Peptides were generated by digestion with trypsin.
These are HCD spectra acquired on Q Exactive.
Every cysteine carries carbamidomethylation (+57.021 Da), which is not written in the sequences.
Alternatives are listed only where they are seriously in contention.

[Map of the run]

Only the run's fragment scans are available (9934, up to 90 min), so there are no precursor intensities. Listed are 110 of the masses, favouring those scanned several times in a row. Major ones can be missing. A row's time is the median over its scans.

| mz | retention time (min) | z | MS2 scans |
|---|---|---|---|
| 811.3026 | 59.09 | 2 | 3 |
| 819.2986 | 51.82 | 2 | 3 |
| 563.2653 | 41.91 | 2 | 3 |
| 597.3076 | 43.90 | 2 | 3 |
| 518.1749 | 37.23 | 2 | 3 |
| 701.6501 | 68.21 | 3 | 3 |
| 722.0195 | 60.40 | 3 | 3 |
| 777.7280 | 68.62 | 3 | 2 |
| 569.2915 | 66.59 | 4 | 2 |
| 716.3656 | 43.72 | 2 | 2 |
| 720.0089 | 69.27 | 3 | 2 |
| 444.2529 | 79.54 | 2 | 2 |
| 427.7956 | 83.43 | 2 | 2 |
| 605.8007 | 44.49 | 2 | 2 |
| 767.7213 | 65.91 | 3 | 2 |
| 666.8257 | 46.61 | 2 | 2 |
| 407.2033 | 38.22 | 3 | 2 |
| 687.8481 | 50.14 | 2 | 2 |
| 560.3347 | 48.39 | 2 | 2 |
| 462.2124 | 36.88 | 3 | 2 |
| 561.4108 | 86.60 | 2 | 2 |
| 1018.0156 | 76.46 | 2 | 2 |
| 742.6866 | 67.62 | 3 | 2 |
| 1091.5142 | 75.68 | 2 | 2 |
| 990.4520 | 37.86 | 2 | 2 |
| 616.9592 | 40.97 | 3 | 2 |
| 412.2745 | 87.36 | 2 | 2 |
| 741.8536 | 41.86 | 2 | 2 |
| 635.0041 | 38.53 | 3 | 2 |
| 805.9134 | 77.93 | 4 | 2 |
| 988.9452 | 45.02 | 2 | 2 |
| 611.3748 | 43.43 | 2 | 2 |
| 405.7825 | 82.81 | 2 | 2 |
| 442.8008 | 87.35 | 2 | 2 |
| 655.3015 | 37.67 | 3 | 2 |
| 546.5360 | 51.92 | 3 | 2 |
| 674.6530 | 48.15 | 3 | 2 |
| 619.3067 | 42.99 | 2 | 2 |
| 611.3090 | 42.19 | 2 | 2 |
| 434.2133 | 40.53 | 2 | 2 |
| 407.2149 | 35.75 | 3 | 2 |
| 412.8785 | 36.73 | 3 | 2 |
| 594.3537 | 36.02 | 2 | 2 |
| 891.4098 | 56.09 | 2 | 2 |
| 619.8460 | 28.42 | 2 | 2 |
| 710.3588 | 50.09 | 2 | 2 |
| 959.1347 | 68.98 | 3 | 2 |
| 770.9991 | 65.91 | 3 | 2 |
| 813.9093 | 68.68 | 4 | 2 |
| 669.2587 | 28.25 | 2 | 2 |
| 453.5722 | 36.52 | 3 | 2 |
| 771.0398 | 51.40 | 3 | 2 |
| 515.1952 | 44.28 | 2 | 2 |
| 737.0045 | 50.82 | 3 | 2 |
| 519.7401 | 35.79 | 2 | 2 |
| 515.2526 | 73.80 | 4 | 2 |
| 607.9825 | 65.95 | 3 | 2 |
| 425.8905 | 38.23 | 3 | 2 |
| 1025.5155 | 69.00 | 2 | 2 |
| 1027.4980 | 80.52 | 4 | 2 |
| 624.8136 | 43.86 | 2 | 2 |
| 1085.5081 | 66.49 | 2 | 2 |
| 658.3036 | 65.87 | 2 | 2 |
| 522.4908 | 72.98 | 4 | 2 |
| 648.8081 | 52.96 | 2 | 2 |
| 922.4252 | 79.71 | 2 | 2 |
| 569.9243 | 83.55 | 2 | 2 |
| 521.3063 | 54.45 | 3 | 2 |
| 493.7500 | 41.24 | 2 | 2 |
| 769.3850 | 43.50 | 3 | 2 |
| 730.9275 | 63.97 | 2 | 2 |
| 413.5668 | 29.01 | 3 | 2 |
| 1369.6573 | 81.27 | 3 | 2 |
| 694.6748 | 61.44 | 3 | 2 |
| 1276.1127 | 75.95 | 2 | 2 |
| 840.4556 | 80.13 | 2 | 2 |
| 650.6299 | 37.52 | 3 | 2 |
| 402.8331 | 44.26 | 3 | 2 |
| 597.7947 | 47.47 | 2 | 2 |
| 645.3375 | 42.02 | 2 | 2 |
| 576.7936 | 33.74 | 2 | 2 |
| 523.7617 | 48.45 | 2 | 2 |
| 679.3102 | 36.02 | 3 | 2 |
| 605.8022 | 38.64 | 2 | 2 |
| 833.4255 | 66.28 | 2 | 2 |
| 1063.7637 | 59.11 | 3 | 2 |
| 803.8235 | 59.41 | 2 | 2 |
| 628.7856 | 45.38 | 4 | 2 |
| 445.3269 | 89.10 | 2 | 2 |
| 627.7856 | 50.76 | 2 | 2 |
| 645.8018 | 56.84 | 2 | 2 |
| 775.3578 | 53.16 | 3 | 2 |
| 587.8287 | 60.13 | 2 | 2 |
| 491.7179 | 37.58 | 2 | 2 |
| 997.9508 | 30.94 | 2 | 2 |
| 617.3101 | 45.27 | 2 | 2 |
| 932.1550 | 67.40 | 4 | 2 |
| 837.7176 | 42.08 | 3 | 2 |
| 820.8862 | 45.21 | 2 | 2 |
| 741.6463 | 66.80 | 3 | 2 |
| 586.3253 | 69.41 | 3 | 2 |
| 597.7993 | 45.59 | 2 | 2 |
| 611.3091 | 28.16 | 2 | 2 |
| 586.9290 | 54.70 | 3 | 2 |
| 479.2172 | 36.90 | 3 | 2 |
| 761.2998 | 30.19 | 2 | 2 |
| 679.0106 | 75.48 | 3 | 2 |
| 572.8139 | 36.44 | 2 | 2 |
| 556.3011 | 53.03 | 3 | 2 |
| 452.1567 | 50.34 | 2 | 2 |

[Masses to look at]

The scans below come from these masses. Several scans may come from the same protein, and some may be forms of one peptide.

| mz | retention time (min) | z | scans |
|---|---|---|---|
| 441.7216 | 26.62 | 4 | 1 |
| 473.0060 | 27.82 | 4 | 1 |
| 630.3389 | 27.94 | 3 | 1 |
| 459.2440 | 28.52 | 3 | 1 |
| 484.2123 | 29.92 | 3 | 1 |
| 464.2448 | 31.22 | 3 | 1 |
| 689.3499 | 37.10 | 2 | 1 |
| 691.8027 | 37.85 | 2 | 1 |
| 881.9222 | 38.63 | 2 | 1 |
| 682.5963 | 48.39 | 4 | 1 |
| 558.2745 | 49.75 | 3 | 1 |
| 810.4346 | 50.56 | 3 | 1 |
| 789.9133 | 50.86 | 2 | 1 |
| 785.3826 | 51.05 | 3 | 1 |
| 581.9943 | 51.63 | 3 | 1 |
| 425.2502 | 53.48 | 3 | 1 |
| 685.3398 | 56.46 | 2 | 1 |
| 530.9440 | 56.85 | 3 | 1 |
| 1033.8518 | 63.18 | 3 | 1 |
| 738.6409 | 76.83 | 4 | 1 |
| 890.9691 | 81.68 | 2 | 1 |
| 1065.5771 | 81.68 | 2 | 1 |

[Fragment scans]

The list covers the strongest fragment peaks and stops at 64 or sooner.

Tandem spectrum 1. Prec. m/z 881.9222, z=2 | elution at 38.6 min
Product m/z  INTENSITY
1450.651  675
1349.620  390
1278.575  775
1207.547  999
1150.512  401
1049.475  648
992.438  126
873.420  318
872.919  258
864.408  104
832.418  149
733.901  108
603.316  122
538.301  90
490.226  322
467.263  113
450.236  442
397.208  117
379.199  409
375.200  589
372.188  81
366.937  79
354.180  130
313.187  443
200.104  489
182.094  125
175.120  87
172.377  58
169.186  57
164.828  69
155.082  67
Annotation:
175.120 y1 +R
375.200 y3 +AE
490.226 y4 +D
603.316 y5 +I
832.418 y8 +SAA
992.438 y9 +C
1049.475 y10 +G
1150.512 y11 +T
1207.547 y12 +G
1278.575 y13 +A
1349.620 y14 +A
1450.651 y15 +T
200.104 b2 +QA
313.187 b3 +I
182.094 b2-H2O
397.208 b4-NH3
467.263 b5-H2O
538.301 b6-H2O
872.919 precursor-H2O++
873.420 precursor-NH3++
First choice: QAITAAGTGCSAAIDAER, probability 99%

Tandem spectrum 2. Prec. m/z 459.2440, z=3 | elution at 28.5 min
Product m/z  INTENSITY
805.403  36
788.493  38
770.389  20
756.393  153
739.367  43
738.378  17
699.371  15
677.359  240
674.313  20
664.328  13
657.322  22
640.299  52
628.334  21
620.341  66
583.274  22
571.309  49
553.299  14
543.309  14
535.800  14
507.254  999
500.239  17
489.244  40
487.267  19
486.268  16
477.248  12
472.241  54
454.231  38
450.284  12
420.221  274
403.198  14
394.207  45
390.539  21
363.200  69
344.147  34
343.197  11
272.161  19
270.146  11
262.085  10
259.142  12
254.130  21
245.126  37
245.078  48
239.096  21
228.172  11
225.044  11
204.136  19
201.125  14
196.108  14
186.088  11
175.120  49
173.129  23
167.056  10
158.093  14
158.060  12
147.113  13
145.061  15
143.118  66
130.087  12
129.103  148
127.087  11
Annotation:
175.120 y1 +R
363.200 y3 +ST
420.221 y4 +G
507.254 y5 +S
254.130 y5++
620.341 y6 +I
677.359 y7 +G
228.172 b2 +VK
343.197 b3 +D
472.241 b4 +E
571.309 b5 +V
699.371 b6 +Q
756.393 b7 +G
158.093 y1-NH3
259.142 y2-NH3
403.198 y4-NH3
489.244 y5-H2O
245.126 y5-H2O++
394.207 y8-H2O++
454.231 b4-H2O
553.299 b5-H2O
738.378 b7-H2O
739.367 b7-NH3
145.061 int SG
173.129 int IS-CO
186.088 int QG
201.125 int IS
245.078 int DE
344.147 int DEV
First choice: VKDEVQGISGSTR, probability 98%

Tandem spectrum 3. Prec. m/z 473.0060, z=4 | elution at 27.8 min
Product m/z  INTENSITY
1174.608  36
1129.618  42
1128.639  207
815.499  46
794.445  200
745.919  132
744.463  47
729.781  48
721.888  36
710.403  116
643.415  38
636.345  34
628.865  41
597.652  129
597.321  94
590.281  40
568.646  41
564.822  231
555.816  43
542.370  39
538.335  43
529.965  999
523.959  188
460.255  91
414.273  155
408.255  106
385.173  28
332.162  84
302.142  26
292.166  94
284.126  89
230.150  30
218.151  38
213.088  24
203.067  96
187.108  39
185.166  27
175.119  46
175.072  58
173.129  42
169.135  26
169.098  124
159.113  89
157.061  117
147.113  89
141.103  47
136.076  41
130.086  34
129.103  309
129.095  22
Annotation:
147.113 y1 +K
218.151 y2 +A
159.113 y3++ +V
414.273 y4 +P
542.370 y5 +K
643.415 y6 +T
744.463 y7 +T
815.499 y8 +A
408.255 y8++
1128.639 y11 +PSE
564.822 y11++
628.865 y12++ +K
710.403 y13++ +Y
745.919 y14++ +A
794.445 y15++ +P
529.965 y15+++
597.321 y17+++ +SD
187.108 b2 +VS
129.103 y1-H2O
130.086 y1-NH3
555.816 y11-H2O++
169.098 b2-H2O
284.126 b3-H2O
175.072 int SD-CO
203.067 int SD
213.088 int DP
230.150 int TK
292.166 int YK
332.162 int PAY
385.173 int PSEA
460.255 int PAYK
136.076 Imm-Y
597.652 y17+++ isotope
First choice: VSDPAYKPSEATTKPVAK, probability 99%

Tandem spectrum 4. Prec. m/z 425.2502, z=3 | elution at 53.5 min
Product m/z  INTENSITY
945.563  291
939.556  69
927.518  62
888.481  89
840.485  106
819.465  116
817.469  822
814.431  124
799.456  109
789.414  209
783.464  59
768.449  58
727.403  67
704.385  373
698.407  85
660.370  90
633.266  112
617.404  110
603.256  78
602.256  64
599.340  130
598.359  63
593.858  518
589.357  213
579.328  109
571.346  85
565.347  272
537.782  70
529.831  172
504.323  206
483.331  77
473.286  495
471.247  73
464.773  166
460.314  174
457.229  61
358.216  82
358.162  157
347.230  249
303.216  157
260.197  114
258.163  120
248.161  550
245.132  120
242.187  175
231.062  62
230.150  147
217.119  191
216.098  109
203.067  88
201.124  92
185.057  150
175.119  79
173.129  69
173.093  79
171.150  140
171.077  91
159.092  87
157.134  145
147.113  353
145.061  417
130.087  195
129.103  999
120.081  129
Annotation:
147.113 y1 +K
248.161 y2 +T
347.230 y3 +V
460.314 y4 +L
589.357 y5 +E
704.385 y6 +D
817.469 y7 +L
945.563 y8 +K
473.286 y8++
529.831 y9++ +L
565.347 y10++ +A
593.858 y11++ +G
145.061 b2 +SG
216.098 b3 +A
814.431 b8
927.518 b9 +L
129.103 y1-H2O
130.087 y1-NH3
230.150 y2-H2O
571.346 y5-H2O
799.456 y7-H2O
464.773 y8-NH3++
173.129 int VT-CO
201.124 int VT
242.187 int LK
358.162 int LDE
457.229 int DELV
471.247 int LDEL
First choice: SGALKLDELVTK, probability 99%

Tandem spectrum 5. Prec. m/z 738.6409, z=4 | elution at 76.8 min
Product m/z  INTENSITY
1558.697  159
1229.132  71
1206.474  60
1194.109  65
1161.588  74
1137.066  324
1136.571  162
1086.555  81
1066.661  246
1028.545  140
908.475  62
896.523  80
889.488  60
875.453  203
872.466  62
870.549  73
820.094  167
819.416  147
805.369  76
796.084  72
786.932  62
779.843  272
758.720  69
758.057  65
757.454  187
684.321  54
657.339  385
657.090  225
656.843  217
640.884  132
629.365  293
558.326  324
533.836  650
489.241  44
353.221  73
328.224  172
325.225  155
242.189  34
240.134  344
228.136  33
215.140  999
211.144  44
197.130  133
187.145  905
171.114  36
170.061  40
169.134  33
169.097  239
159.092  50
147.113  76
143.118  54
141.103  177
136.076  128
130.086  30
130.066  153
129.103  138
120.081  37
Annotation:
147.113 y1 +K
558.326 y6
629.365 y7 +A
757.454 y8 +K
870.549 y9 +L
1066.661 y11 +PV
533.836 y11++
640.884 y13++ +VD
889.488 y17++
1028.545 y19++ +DY
1136.571 y21++ +TD
758.057 y21+++
819.416 y23+++ +AL
875.453 y25+++ +PA
656.843 y25++++
215.140 b2 +TL
328.224 b3 +L
896.523 b9
129.103 y1-H2O
130.086 y1-NH3
197.130 b2-H2O
187.145 a2
141.103 int PA-CO
169.097 int PA
211.144 int LP
240.134 int PAA
242.189 int LK
353.221 int LPAA
136.076 Imm-Y
159.092 Imm-W
657.090 y25++++ isotope
657.339 y25++++ 2nd isotope
1137.066 y21++ isotope
First choice: TLLPAALTDDYSSHWVDPVLKAPAGSVK, probability 90%

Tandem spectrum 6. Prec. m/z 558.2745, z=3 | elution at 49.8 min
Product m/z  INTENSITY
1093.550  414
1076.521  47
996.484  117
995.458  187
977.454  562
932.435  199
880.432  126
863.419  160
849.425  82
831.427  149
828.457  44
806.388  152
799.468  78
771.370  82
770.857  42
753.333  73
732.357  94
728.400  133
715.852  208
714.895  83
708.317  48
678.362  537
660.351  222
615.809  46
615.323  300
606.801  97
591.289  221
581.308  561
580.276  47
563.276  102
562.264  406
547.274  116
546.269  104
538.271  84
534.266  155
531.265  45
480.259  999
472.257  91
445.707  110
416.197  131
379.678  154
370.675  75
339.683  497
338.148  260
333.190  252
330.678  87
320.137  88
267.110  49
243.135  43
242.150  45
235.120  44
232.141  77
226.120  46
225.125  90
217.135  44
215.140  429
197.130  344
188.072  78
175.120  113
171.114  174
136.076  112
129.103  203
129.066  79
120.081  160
Annotation:
175.120 y1 +R
232.141 y2 +G
333.190 y3 +T
480.259 y4 +F
581.308 y5 +T
678.362 y6 +P
339.683 y6++
849.425 y8 +GN
996.484 y9 +F
1093.550 y10 +P
547.274 y10++
615.809 y11++ +H
715.852 y13++ +AE
243.135 b2 +EI
580.276 b5 +AEH
995.458 b9
660.351 y6-H2O
330.678 y6-H2O++
1076.521 y10-NH3
538.271 y10-H2O++
606.801 y11-H2O++
225.125 b2-H2O
562.264 b5-H2O
806.388 b7-H2O
863.419 b8-H2O
977.454 b9-H2O
215.140 a2
235.120 int HP
267.110 int EH
320.137 int AEH-H2O
338.148 int AEH
416.197 int PFGN
120.081 Imm-F
First choice: EIAEHPFGNPTFTGR, probability 99%

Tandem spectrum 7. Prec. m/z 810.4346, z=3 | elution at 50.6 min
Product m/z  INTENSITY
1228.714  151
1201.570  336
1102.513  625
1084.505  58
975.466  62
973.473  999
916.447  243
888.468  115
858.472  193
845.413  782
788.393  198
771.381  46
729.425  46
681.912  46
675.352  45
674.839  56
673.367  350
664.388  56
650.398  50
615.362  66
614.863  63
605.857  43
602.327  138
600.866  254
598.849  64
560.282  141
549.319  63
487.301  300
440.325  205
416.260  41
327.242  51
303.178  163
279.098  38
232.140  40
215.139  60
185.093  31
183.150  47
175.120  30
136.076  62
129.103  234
Annotation:
175.120 y1 +R
232.140 y2 +G
303.178 y3 +A
416.260 y4 +I
487.301 y5 +A
602.327 y6 +D
673.367 y7 +A
788.393 y8 +D
845.413 y9 +G
916.447 y10 +A
973.473 y11 +G
1102.513 y12 +E
1201.570 y13 +V
327.242 b3 +KVV
440.325 b4 +I
1228.714 b11
614.863 b11++
664.388 b12++ +V
1084.505 y12-H2O
549.319 b10-H2O++
605.857 b11-H2O++
215.139 int IT
615.362 b11++ isotope
First choice: KVVITKDETTIVEGAGDADAIAGR, probability 99%

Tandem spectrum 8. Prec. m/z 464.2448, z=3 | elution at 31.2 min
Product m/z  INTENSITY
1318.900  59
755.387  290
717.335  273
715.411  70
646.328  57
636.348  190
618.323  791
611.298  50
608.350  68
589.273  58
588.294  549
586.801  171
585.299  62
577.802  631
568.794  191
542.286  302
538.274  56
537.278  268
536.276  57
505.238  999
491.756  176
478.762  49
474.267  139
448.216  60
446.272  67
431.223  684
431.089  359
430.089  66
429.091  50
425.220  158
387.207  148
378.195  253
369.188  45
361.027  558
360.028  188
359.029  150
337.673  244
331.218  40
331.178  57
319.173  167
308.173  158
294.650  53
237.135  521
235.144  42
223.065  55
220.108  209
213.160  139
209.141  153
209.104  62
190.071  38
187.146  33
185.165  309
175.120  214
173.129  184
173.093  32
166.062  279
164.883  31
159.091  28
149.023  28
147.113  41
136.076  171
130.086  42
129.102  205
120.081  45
Annotation:
175.120 y1 +R
319.173 y3 +GS
448.216 y4 +E
505.238 y5 +G
618.323 y6 +L
755.387 y7 +H
378.195 y7++
491.756 y10++ +GGL
542.286 y11++ +T
577.802 y12++ +A
646.328 y13++ +H
431.223 y13+++
237.135 b2 +VH
308.173 b3 +A
636.348 b7
387.207 b8++ +H
369.188 y7-H2O++
568.794 y12-H2O++
209.141 a2
608.350 a7
173.093 int AT
209.104 int HA
First choice: VHATGGLHLGEGSR, probability 99%

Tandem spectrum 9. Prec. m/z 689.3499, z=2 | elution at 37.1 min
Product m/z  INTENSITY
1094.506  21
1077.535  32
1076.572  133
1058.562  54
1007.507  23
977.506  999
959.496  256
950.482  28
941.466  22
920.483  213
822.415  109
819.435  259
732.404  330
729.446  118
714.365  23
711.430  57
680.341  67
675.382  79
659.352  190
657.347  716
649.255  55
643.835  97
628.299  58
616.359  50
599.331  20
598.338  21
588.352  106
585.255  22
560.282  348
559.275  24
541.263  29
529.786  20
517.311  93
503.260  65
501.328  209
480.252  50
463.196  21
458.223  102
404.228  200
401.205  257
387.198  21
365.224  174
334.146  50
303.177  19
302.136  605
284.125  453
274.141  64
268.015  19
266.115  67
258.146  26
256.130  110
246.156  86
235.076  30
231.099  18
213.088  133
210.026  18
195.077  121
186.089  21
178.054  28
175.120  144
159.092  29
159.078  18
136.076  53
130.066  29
Annotation:
175.120 y1 +R
303.177 y2 +Q
404.228 y3 +T
517.311 y4 +I
588.352 y5 +A
675.382 y6 +S
732.404 y7 +G
819.435 y8 +S
920.483 y9 +T
977.506 y10 +G
1076.572 y11 +V
231.099 b2 +[+42.0106]-TS
302.136 b3 +A
401.205 b4 +V
458.223 b5 +G
559.275 b6 +T
387.198 y3-NH3
959.496 y10-H2O
480.252 y10-H2O++
1058.562 y11-H2O
529.786 y11-H2O++
213.088 b2-H2O
284.125 b3-H2O
541.263 b6-H2O
628.299 b7-H2O
274.141 a3
159.078 int SA
258.146 int SAV
First choice: [+42.0106]-TSAVGTSGSAITQR, probability 99%

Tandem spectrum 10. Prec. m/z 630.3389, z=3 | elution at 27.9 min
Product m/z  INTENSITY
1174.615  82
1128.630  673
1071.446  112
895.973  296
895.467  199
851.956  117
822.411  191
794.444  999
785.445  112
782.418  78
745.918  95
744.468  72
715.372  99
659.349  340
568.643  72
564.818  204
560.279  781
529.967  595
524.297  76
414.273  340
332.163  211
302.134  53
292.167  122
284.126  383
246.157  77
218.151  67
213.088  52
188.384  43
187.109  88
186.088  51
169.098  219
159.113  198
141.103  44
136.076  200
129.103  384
The same neutral mass as scan 3, at another charge and at about the same time. The peaks in common include scan 3's y3++, y4, y7, y11, y11++, y14++, y15++ and y15+++.
Annotation:
218.151 y2 +AK
159.113 y3++ +V
414.273 y4 +P
744.468 y7 +TTK
1128.630 y11
564.818 y11++
745.918 y14++ +AYK
794.444 y15++ +P
529.967 y15+++
851.956 y16++ +D
895.467 y17++ +S
187.109 b2 +VS
302.134 b3 +D
129.103 y1-H2O
785.445 y15-H2O++
169.098 b2-H2O
284.126 b3-H2O
213.088 int DP
292.167 int YK
332.163 int PAY
136.076 Imm-Y
895.973 y17++ isotope
First choice: VSDPAYKPSEATTKPVAK, probability 99%

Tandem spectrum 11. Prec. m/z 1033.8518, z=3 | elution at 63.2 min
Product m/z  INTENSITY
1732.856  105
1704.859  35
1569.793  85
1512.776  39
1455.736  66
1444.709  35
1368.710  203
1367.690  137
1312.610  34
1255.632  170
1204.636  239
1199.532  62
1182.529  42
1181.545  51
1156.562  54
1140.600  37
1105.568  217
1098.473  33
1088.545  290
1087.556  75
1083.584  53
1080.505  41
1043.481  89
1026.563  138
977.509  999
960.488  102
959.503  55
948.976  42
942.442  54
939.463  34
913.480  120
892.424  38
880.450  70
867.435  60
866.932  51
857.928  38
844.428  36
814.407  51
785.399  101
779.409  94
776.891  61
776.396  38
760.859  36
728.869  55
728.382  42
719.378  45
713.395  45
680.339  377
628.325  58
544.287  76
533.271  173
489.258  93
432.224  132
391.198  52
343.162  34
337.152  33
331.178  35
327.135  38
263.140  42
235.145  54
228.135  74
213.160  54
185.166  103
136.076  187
Annotation:
432.224 y4
533.271 y5 +T
680.339 y6 +F
779.409 y7 +V
880.450 y8 +T
977.509 y9 +P
489.258 y9++
1105.568 y10 +Q
1204.636 y11 +V
1367.690 y12 +Y
213.160 b2 +VI
713.395 b7
913.480 b9 +AE
1026.563 b10 +L
1083.584 b11 +G
1140.600 b12 +G
1255.632 b13 +D
628.325 b13++
1368.710 b14 +L
728.382 b15++ +S
1512.776 b16 +G
1569.793 b17 +G
785.399 b17++
1732.856 b18 +Y
866.932 b18++
959.503 y9-H2O
960.488 y9-NH3
1087.556 y10-H2O
1088.545 y10-NH3
544.287 y10-H2O++
719.378 b15-H2O++
776.396 b17-H2O++
776.891 b17-NH3++
857.928 b18-H2O++
939.463 b19-H2O++
185.166 a2
1704.859 a18
228.135 int VQ
235.145 int YV-CO
263.140 int YV
327.135 int YY
343.162 int LGGD
391.198 int YVQ
136.076 Imm-Y
867.435 b18++ isotope
First choice: VITGGERAELGGDLSGGYYVQPTVFTGNNK, probability 99%

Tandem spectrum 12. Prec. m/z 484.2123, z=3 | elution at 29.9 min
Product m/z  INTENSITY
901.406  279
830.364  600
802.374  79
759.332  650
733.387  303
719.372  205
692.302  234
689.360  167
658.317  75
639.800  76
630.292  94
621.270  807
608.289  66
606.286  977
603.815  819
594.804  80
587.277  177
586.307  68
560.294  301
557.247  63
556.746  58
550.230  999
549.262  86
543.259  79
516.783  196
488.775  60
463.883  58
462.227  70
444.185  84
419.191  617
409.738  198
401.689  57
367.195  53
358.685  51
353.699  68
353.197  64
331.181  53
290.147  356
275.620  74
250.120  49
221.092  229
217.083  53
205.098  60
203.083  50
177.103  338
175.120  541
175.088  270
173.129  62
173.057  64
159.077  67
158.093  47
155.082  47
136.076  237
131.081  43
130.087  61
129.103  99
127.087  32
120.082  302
Annotation:
175.120 y1 +R
290.147 y2 +D
419.191 y3 +E
550.230 y4 +M
275.620 y4++
621.270 y5 +A
692.302 y6 +A
639.800 y11++
173.057 b2 +GD
444.185 b4 +DR
543.259 b5 +V
630.292 b6 +S
759.332 b7 +E
830.364 b8 +A
901.406 b9 +A
158.093 y1-NH3
802.374 a8
217.083 int SE
First choice: GDDRVSEAAMEDR, probability 99%

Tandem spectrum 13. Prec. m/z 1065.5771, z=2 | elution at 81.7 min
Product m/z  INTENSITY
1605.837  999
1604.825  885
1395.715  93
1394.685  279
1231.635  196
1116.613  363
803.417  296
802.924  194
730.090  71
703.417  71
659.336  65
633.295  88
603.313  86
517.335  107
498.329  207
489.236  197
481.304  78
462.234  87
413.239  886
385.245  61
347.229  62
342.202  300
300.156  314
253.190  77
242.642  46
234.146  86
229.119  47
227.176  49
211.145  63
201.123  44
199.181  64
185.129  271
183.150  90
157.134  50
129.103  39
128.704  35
Annotation:
234.146 y2 +SK
347.229 y3 +L
517.335 y5 +GL
703.417 y6 +W
1116.613 y10
1231.635 y11 +D
1394.685 y12 +Y
1604.825 y14 +PL
802.924 y14++
185.129 b2 +LA
413.239 b4 +LD
129.103 y1-H2O
157.134 a2
385.245 a4
183.150 int LP-CO
199.181 int LL-CO
201.123 int LS
211.145 int LP
227.176 int LL
229.119 int LD
300.156 int ALD
342.202 int LDL
489.236 int PLYD
1605.837 y14 isotope
First choice: LALDLPLYDGLENWGLLSK, probability 98%

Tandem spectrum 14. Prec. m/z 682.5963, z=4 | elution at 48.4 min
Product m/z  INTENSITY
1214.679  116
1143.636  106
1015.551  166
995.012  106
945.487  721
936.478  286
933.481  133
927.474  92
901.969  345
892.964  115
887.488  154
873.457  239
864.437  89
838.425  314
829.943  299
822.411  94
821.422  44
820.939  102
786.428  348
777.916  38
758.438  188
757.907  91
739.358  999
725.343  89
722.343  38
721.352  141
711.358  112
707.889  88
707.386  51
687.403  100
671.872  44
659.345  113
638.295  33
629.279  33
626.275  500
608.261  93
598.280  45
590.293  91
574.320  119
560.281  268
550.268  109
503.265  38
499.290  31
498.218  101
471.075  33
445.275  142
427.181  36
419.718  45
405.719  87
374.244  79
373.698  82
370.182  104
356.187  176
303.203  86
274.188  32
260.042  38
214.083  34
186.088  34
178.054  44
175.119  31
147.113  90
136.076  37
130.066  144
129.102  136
Annotation:
147.113 y1 +K
303.203 y3 +GV
374.244 y4 +A
445.275 y5 +A
574.320 y6 +E
687.403 y7 +L
758.438 y8 +A
887.488 y9 +E
1015.551 y10 +Q
1143.636 y11 +K
1214.679 y12 +A
671.872 y13++ +Q
707.386 y14++ +A
757.907 y15++ +T
786.428 y16++ +G
829.943 y17++ +S
873.457 y18++ +S
901.969 y19++ +G
945.487 y20++ +S
995.012 y21++ +V
427.181 b4
498.218 b5 +A
626.275 b7 +GA
739.358 b8 +I
370.182 b8++
838.425 b9 +V
419.718 b9++
129.102 y1-H2O
777.916 y16-NH3++
820.939 y17-H2O++
821.422 y17-NH3++
864.437 y18-H2O++
892.964 y19-H2O++
936.478 y20-H2O++
608.261 b7-H2O
721.352 b8-H2O
598.280 b14-H2O++
711.358 a8
707.889 y14++ isotope
First choice: TMGHAGAIVSGSSGTAQAKQEALEAAGVK, probability 99%

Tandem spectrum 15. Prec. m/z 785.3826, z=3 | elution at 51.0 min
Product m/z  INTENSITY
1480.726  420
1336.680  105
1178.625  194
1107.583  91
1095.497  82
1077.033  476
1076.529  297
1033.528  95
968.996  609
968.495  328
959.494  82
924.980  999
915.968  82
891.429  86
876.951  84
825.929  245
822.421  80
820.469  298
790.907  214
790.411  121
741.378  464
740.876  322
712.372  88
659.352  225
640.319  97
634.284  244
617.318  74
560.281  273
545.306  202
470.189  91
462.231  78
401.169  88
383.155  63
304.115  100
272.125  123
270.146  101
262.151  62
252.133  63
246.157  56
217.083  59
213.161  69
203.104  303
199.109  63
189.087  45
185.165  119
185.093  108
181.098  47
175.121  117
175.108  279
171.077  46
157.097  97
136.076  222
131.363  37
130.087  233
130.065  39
Annotation:
175.121 y1 +R
545.306 y4 +LQE
820.469 y6 +KF
1107.583 y9 +ATD
1178.625 y10 +A
1336.680 y12 +GT
712.372 y13++ +S
740.876 y14++ +G
790.411 y15++ +V
825.929 y16++ +A
924.980 y18++ +PT
968.495 y19++ +S
1076.529 y21++ +SE
203.104 b2 +TT
915.968 y18-H2O++
959.494 y19-H2O++
185.093 b2-H2O
272.125 b3-H2O
401.169 b4-H2O
175.108 a2
157.097 int VG
171.077 int TS-H2O
181.098 int PT-H2O
189.087 int TS
199.109 int PT
217.083 int SE
252.133 int PTA-H2O
270.146 int PTA
304.115 int SES
741.378 y14++ isotope
790.907 y15++ isotope
968.996 y19++ isotope
1077.033 y21++ isotope
First choice: TTSESPTAVGSGTAATDKFLQER, probability 90%

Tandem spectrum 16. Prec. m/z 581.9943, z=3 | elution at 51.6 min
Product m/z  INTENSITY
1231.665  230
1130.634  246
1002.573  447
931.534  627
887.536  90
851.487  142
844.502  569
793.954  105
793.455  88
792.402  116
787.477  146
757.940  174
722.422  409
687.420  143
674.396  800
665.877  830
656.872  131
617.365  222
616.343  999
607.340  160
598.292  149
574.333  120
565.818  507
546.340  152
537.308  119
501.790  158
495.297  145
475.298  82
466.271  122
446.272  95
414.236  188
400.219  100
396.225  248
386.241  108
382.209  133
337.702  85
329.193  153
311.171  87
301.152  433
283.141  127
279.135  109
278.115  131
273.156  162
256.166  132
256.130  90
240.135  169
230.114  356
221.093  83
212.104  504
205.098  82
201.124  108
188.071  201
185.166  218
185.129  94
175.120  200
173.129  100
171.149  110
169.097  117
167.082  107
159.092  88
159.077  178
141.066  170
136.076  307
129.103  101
Annotation:
175.120 y1 +R
475.298 y4 +TAK
546.340 y5 +A
674.396 y7 +GA
337.702 y7++
787.477 y8 +L
844.502 y9 +G
931.534 y10 +S
466.271 y10++
1002.573 y11 +A
501.790 y11++
537.308 y12++ +A
1130.634 y13 +G
565.818 y13++
616.343 y14++ +T
665.877 y15++ +V
722.422 y16++ +L
757.940 y17++ +A
793.455 y18++ +A
159.077 b2 +GT
230.114 b3 +A
301.152 b4 +A
414.236 b5 +L
607.340 y14-H2O++
656.872 y15-H2O++
141.066 b2-H2O
212.104 b3-H2O
283.141 b4-H2O
396.225 b5-H2O
495.297 b6-H2O
273.156 a4
386.241 a5
173.129 int VT-CO
185.129 int AL
201.124 int VT
256.166 int AAL
793.954 y18++ isotope
First choice: GTAALVTGAASGLGAATAKR, probability 99%

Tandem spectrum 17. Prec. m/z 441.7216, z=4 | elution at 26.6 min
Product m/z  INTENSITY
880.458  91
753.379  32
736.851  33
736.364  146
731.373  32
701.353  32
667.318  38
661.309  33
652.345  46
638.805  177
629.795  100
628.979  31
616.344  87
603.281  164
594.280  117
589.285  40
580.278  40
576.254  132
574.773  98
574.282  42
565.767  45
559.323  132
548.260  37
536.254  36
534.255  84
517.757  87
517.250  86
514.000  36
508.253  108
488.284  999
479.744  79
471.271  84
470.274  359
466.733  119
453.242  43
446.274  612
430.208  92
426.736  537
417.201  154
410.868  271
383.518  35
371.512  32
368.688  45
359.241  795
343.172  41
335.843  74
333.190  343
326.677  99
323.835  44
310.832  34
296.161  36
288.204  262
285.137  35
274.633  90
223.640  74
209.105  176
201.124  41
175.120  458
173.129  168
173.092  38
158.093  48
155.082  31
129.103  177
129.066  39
Annotation:
175.120 y1 +R
288.204 y2 +L
359.241 y3 +A
488.284 y4 +E
559.323 y5 +A
616.344 y6 +G
731.373 y7 +D
209.105 b2 +HA
576.254 b5 +ETH
417.201 b7++ +KE
466.733 b8++ +V
574.773 b10++ +TD
383.518 b10+++
603.281 b11++ +G
638.805 b12++ +A
158.093 y1-NH3
470.274 y4-H2O
508.253 b9-H2O++
565.767 b10-H2O++
594.280 b11-H2O++
629.795 b12-H2O++
548.260 a5
129.066 int GA
173.129 int VT-CO
201.124 int VT
First choice: HAETHKEVTDGAEALR, probability 99%

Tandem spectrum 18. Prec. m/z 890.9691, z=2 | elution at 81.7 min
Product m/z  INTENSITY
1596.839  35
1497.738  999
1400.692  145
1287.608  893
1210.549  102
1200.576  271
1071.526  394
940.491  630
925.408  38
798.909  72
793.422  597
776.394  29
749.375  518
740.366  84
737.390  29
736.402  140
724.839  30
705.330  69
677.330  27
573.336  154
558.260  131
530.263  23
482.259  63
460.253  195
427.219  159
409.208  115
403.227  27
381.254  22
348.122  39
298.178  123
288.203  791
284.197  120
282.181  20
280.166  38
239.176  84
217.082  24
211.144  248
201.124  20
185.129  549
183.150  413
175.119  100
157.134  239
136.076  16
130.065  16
Annotation:
175.119 y1 +R
288.203 y2 +L
403.227 y3 +D
460.253 y4 +G
573.336 y5 +I
736.402 y6 +Y
793.422 y7 +G
940.491 y8 +F
1071.526 y9 +M
1200.576 y10 +E
1287.608 y11 +S
1400.692 y12 +L
1497.738 y13 +P
749.375 y13++
798.909 y14++ +V
185.129 b2 +AL
284.197 b3 +V
381.254 b4 +P
776.394 y7-NH3
740.366 y13-H2O++
157.134 a2
183.150 int PL-CO
201.124 int LS
211.144 int PL
217.082 int SE
280.166 int PLS-H2O
298.178 int PLS
348.122 int SEM
427.219 int PLSE
558.260 int PLSEM
705.330 int PLSEMF
136.076 Imm-Y
First choice: ALVPLSEMFGYIGDLR, probability 99%

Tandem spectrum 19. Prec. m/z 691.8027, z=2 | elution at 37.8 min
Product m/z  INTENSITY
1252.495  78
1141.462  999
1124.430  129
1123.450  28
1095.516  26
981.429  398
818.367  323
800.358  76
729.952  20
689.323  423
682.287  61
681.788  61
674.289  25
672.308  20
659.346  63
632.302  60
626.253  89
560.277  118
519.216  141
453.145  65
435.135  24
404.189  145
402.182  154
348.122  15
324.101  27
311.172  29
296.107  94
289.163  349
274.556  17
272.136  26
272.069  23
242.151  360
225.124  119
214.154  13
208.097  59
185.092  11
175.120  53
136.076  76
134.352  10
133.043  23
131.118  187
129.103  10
Annotation:
175.120 y1 +R
289.163 y2 +N
404.189 y3 +D
519.216 y4 +D
632.302 y5 +L
689.323 y6 +G
818.367 y7 +E
981.429 y8 +Y
1141.462 y9 +C
242.151 b2 +LQ
402.182 b3 +C
272.136 y2-NH3
800.358 y7-H2O
1123.450 y9-H2O
1124.430 y9-NH3
1252.495 y10-NH3
626.253 y10-H2O++
225.124 b2-NH3
214.154 a2
296.107 int CY-CO
324.101 int CY
435.135 int CYE-H2O
453.145 int CYE
133.043 Imm-C(cam)
136.076 Imm-Y
First choice: LQCYEGLDDNR, probability 99%

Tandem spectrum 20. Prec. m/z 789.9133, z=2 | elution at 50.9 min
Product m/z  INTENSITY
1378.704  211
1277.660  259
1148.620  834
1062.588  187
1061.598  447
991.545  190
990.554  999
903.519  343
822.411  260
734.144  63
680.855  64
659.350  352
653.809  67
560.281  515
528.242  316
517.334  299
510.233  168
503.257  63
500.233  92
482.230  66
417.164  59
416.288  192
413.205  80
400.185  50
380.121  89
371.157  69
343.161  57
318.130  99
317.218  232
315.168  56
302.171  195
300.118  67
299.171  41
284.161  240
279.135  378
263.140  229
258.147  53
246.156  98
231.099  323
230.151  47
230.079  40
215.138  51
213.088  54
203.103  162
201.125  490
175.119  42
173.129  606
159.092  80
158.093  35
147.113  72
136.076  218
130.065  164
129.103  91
Annotation:
147.113 y1 +K
317.218 y3 +GI
416.288 y4 +V
517.334 y5 +T
903.519 y9
990.554 y10 +S
1061.598 y11 +A
1148.620 y12 +S
1277.660 y13 +E
1378.704 y14 +T
201.125 b2 +SI
302.171 b3 +T
129.103 y1-H2O
680.855 y14-H2O++
284.161 b3-H2O
413.205 b4-H2O
500.233 b5-H2O
173.129 a2
203.103 int TE-CO
213.088 int TE-H2O
215.138 int IT
231.099 int TE
258.147 int TVG
300.118 int TES-H2O
318.130 int TES
First choice: SITESASDGTLTVGIK, probability 99%

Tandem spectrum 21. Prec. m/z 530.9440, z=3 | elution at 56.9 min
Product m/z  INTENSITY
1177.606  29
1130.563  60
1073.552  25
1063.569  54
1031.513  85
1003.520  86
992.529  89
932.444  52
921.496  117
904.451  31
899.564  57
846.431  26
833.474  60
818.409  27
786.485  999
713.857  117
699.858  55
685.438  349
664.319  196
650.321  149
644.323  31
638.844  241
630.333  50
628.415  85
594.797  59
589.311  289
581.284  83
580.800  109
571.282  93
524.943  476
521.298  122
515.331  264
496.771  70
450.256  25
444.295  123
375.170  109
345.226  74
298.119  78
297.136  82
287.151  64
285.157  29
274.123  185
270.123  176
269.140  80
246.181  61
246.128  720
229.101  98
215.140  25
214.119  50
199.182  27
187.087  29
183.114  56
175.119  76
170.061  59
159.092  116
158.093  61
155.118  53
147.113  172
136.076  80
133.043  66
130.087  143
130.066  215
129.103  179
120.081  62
Annotation:
147.113 y1 +K
246.181 y2 +V
921.496 y7
992.529 y8 +A
496.771 y8++
1063.569 y9 +A
1177.606 y10 +N
589.311 y10++
638.844 y11++ +V
129.103 y1-H2O
130.087 y1-NH3
580.800 y10-NH3++
630.333 y11-NH3++
297.136 b2-H2O
298.119 b2-NH3
581.284 b5-H2O
571.282 b10-H2O++
664.319 b11-H2O++
713.857 b12-H2O++
287.151 a2
524.943 precursor-H2O+++
285.157 int VNA
120.081 Imm-F
159.092 Imm-W
First choice: QWVNAAGERFWVK, probability 99%

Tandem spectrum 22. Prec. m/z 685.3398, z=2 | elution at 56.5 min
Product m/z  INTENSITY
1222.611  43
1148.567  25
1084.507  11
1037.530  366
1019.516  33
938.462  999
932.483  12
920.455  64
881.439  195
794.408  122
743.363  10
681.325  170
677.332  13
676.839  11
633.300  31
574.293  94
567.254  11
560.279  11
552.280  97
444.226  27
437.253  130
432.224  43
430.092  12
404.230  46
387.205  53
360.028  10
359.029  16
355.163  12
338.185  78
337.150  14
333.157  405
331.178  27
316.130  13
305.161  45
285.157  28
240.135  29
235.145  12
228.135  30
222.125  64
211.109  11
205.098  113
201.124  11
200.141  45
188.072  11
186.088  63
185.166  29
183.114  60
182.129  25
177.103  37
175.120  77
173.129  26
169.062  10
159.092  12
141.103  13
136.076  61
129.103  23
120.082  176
Annotation:
175.120 y1 +R
338.185 y2 +Y
437.253 y3 +V
552.280 y4 +D
681.325 y5 +E
794.408 y6 +L
881.439 y7 +S
938.462 y8 +G
1037.530 y9 +V
1222.611 y11 +GQ
205.098 b2 +FG
333.157 b3 +Q
432.224 b4 +V
920.455 y8-H2O
1019.516 y9-H2O
1148.567 y10-NH3
574.293 y10-H2O++
316.130 b3-NH3
177.103 a2
305.161 a3
404.230 a4
173.129 int SL-CO
183.114 int SL-H2O
186.088 int GQ
200.141 int QV-CO
201.124 int SL
228.135 int QV
285.157 int GQV
120.082 Imm-F
136.076 Imm-Y
First choice: FGQVGSLEDVYR, probability 99%

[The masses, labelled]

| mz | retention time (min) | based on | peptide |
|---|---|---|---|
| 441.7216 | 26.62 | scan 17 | HAETHKEVTDGAEALR |
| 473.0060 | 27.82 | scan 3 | VSDPAYKPSEATTKPVAK |
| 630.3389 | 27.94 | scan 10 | VSDPAYKPSEATTKPVAK |
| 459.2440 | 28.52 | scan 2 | VKDEVQGISGSTR |
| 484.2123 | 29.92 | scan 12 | GDDRVSEAAMEDR |
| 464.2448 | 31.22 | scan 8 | VHATGGLHLGEGSR |
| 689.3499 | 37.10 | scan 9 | [+42.0106]-TSAVGTSGSAITQR |
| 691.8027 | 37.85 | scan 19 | LQCYEGLDDNR |
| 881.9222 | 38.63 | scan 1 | QAITAAGTGCSAAIDAER |
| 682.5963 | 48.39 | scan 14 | TMGHAGAIVSGSSGTAQAKQEALEAAGVK |
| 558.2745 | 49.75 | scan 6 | EIAEHPFGNPTFTGR |
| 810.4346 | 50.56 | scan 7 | KVVITKDETTIVEGAGDADAIAGR |
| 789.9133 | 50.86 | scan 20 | SITESASDGTLTVGIK |
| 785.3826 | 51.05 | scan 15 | TTSESPTAVGSGTAATDKFLQER |
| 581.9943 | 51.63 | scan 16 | GTAALVTGAASGLGAATAKR |
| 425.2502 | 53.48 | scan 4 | SGALKLDELVTK |
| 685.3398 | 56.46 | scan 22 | FGQVGSLEDVYR |
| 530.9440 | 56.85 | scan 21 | QWVNAAGERFWVK |
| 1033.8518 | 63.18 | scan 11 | VITGGERAELGGDLSGGYYVQPTVFTGNNK |
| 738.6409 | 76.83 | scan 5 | TLLPAALTDDYSSHWVDPVLKAPAGSVK |
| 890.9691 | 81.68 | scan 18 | ALVPLSEMFGYIGDLR |
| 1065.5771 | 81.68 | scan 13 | LALDLPLYDGLENWGLLSK |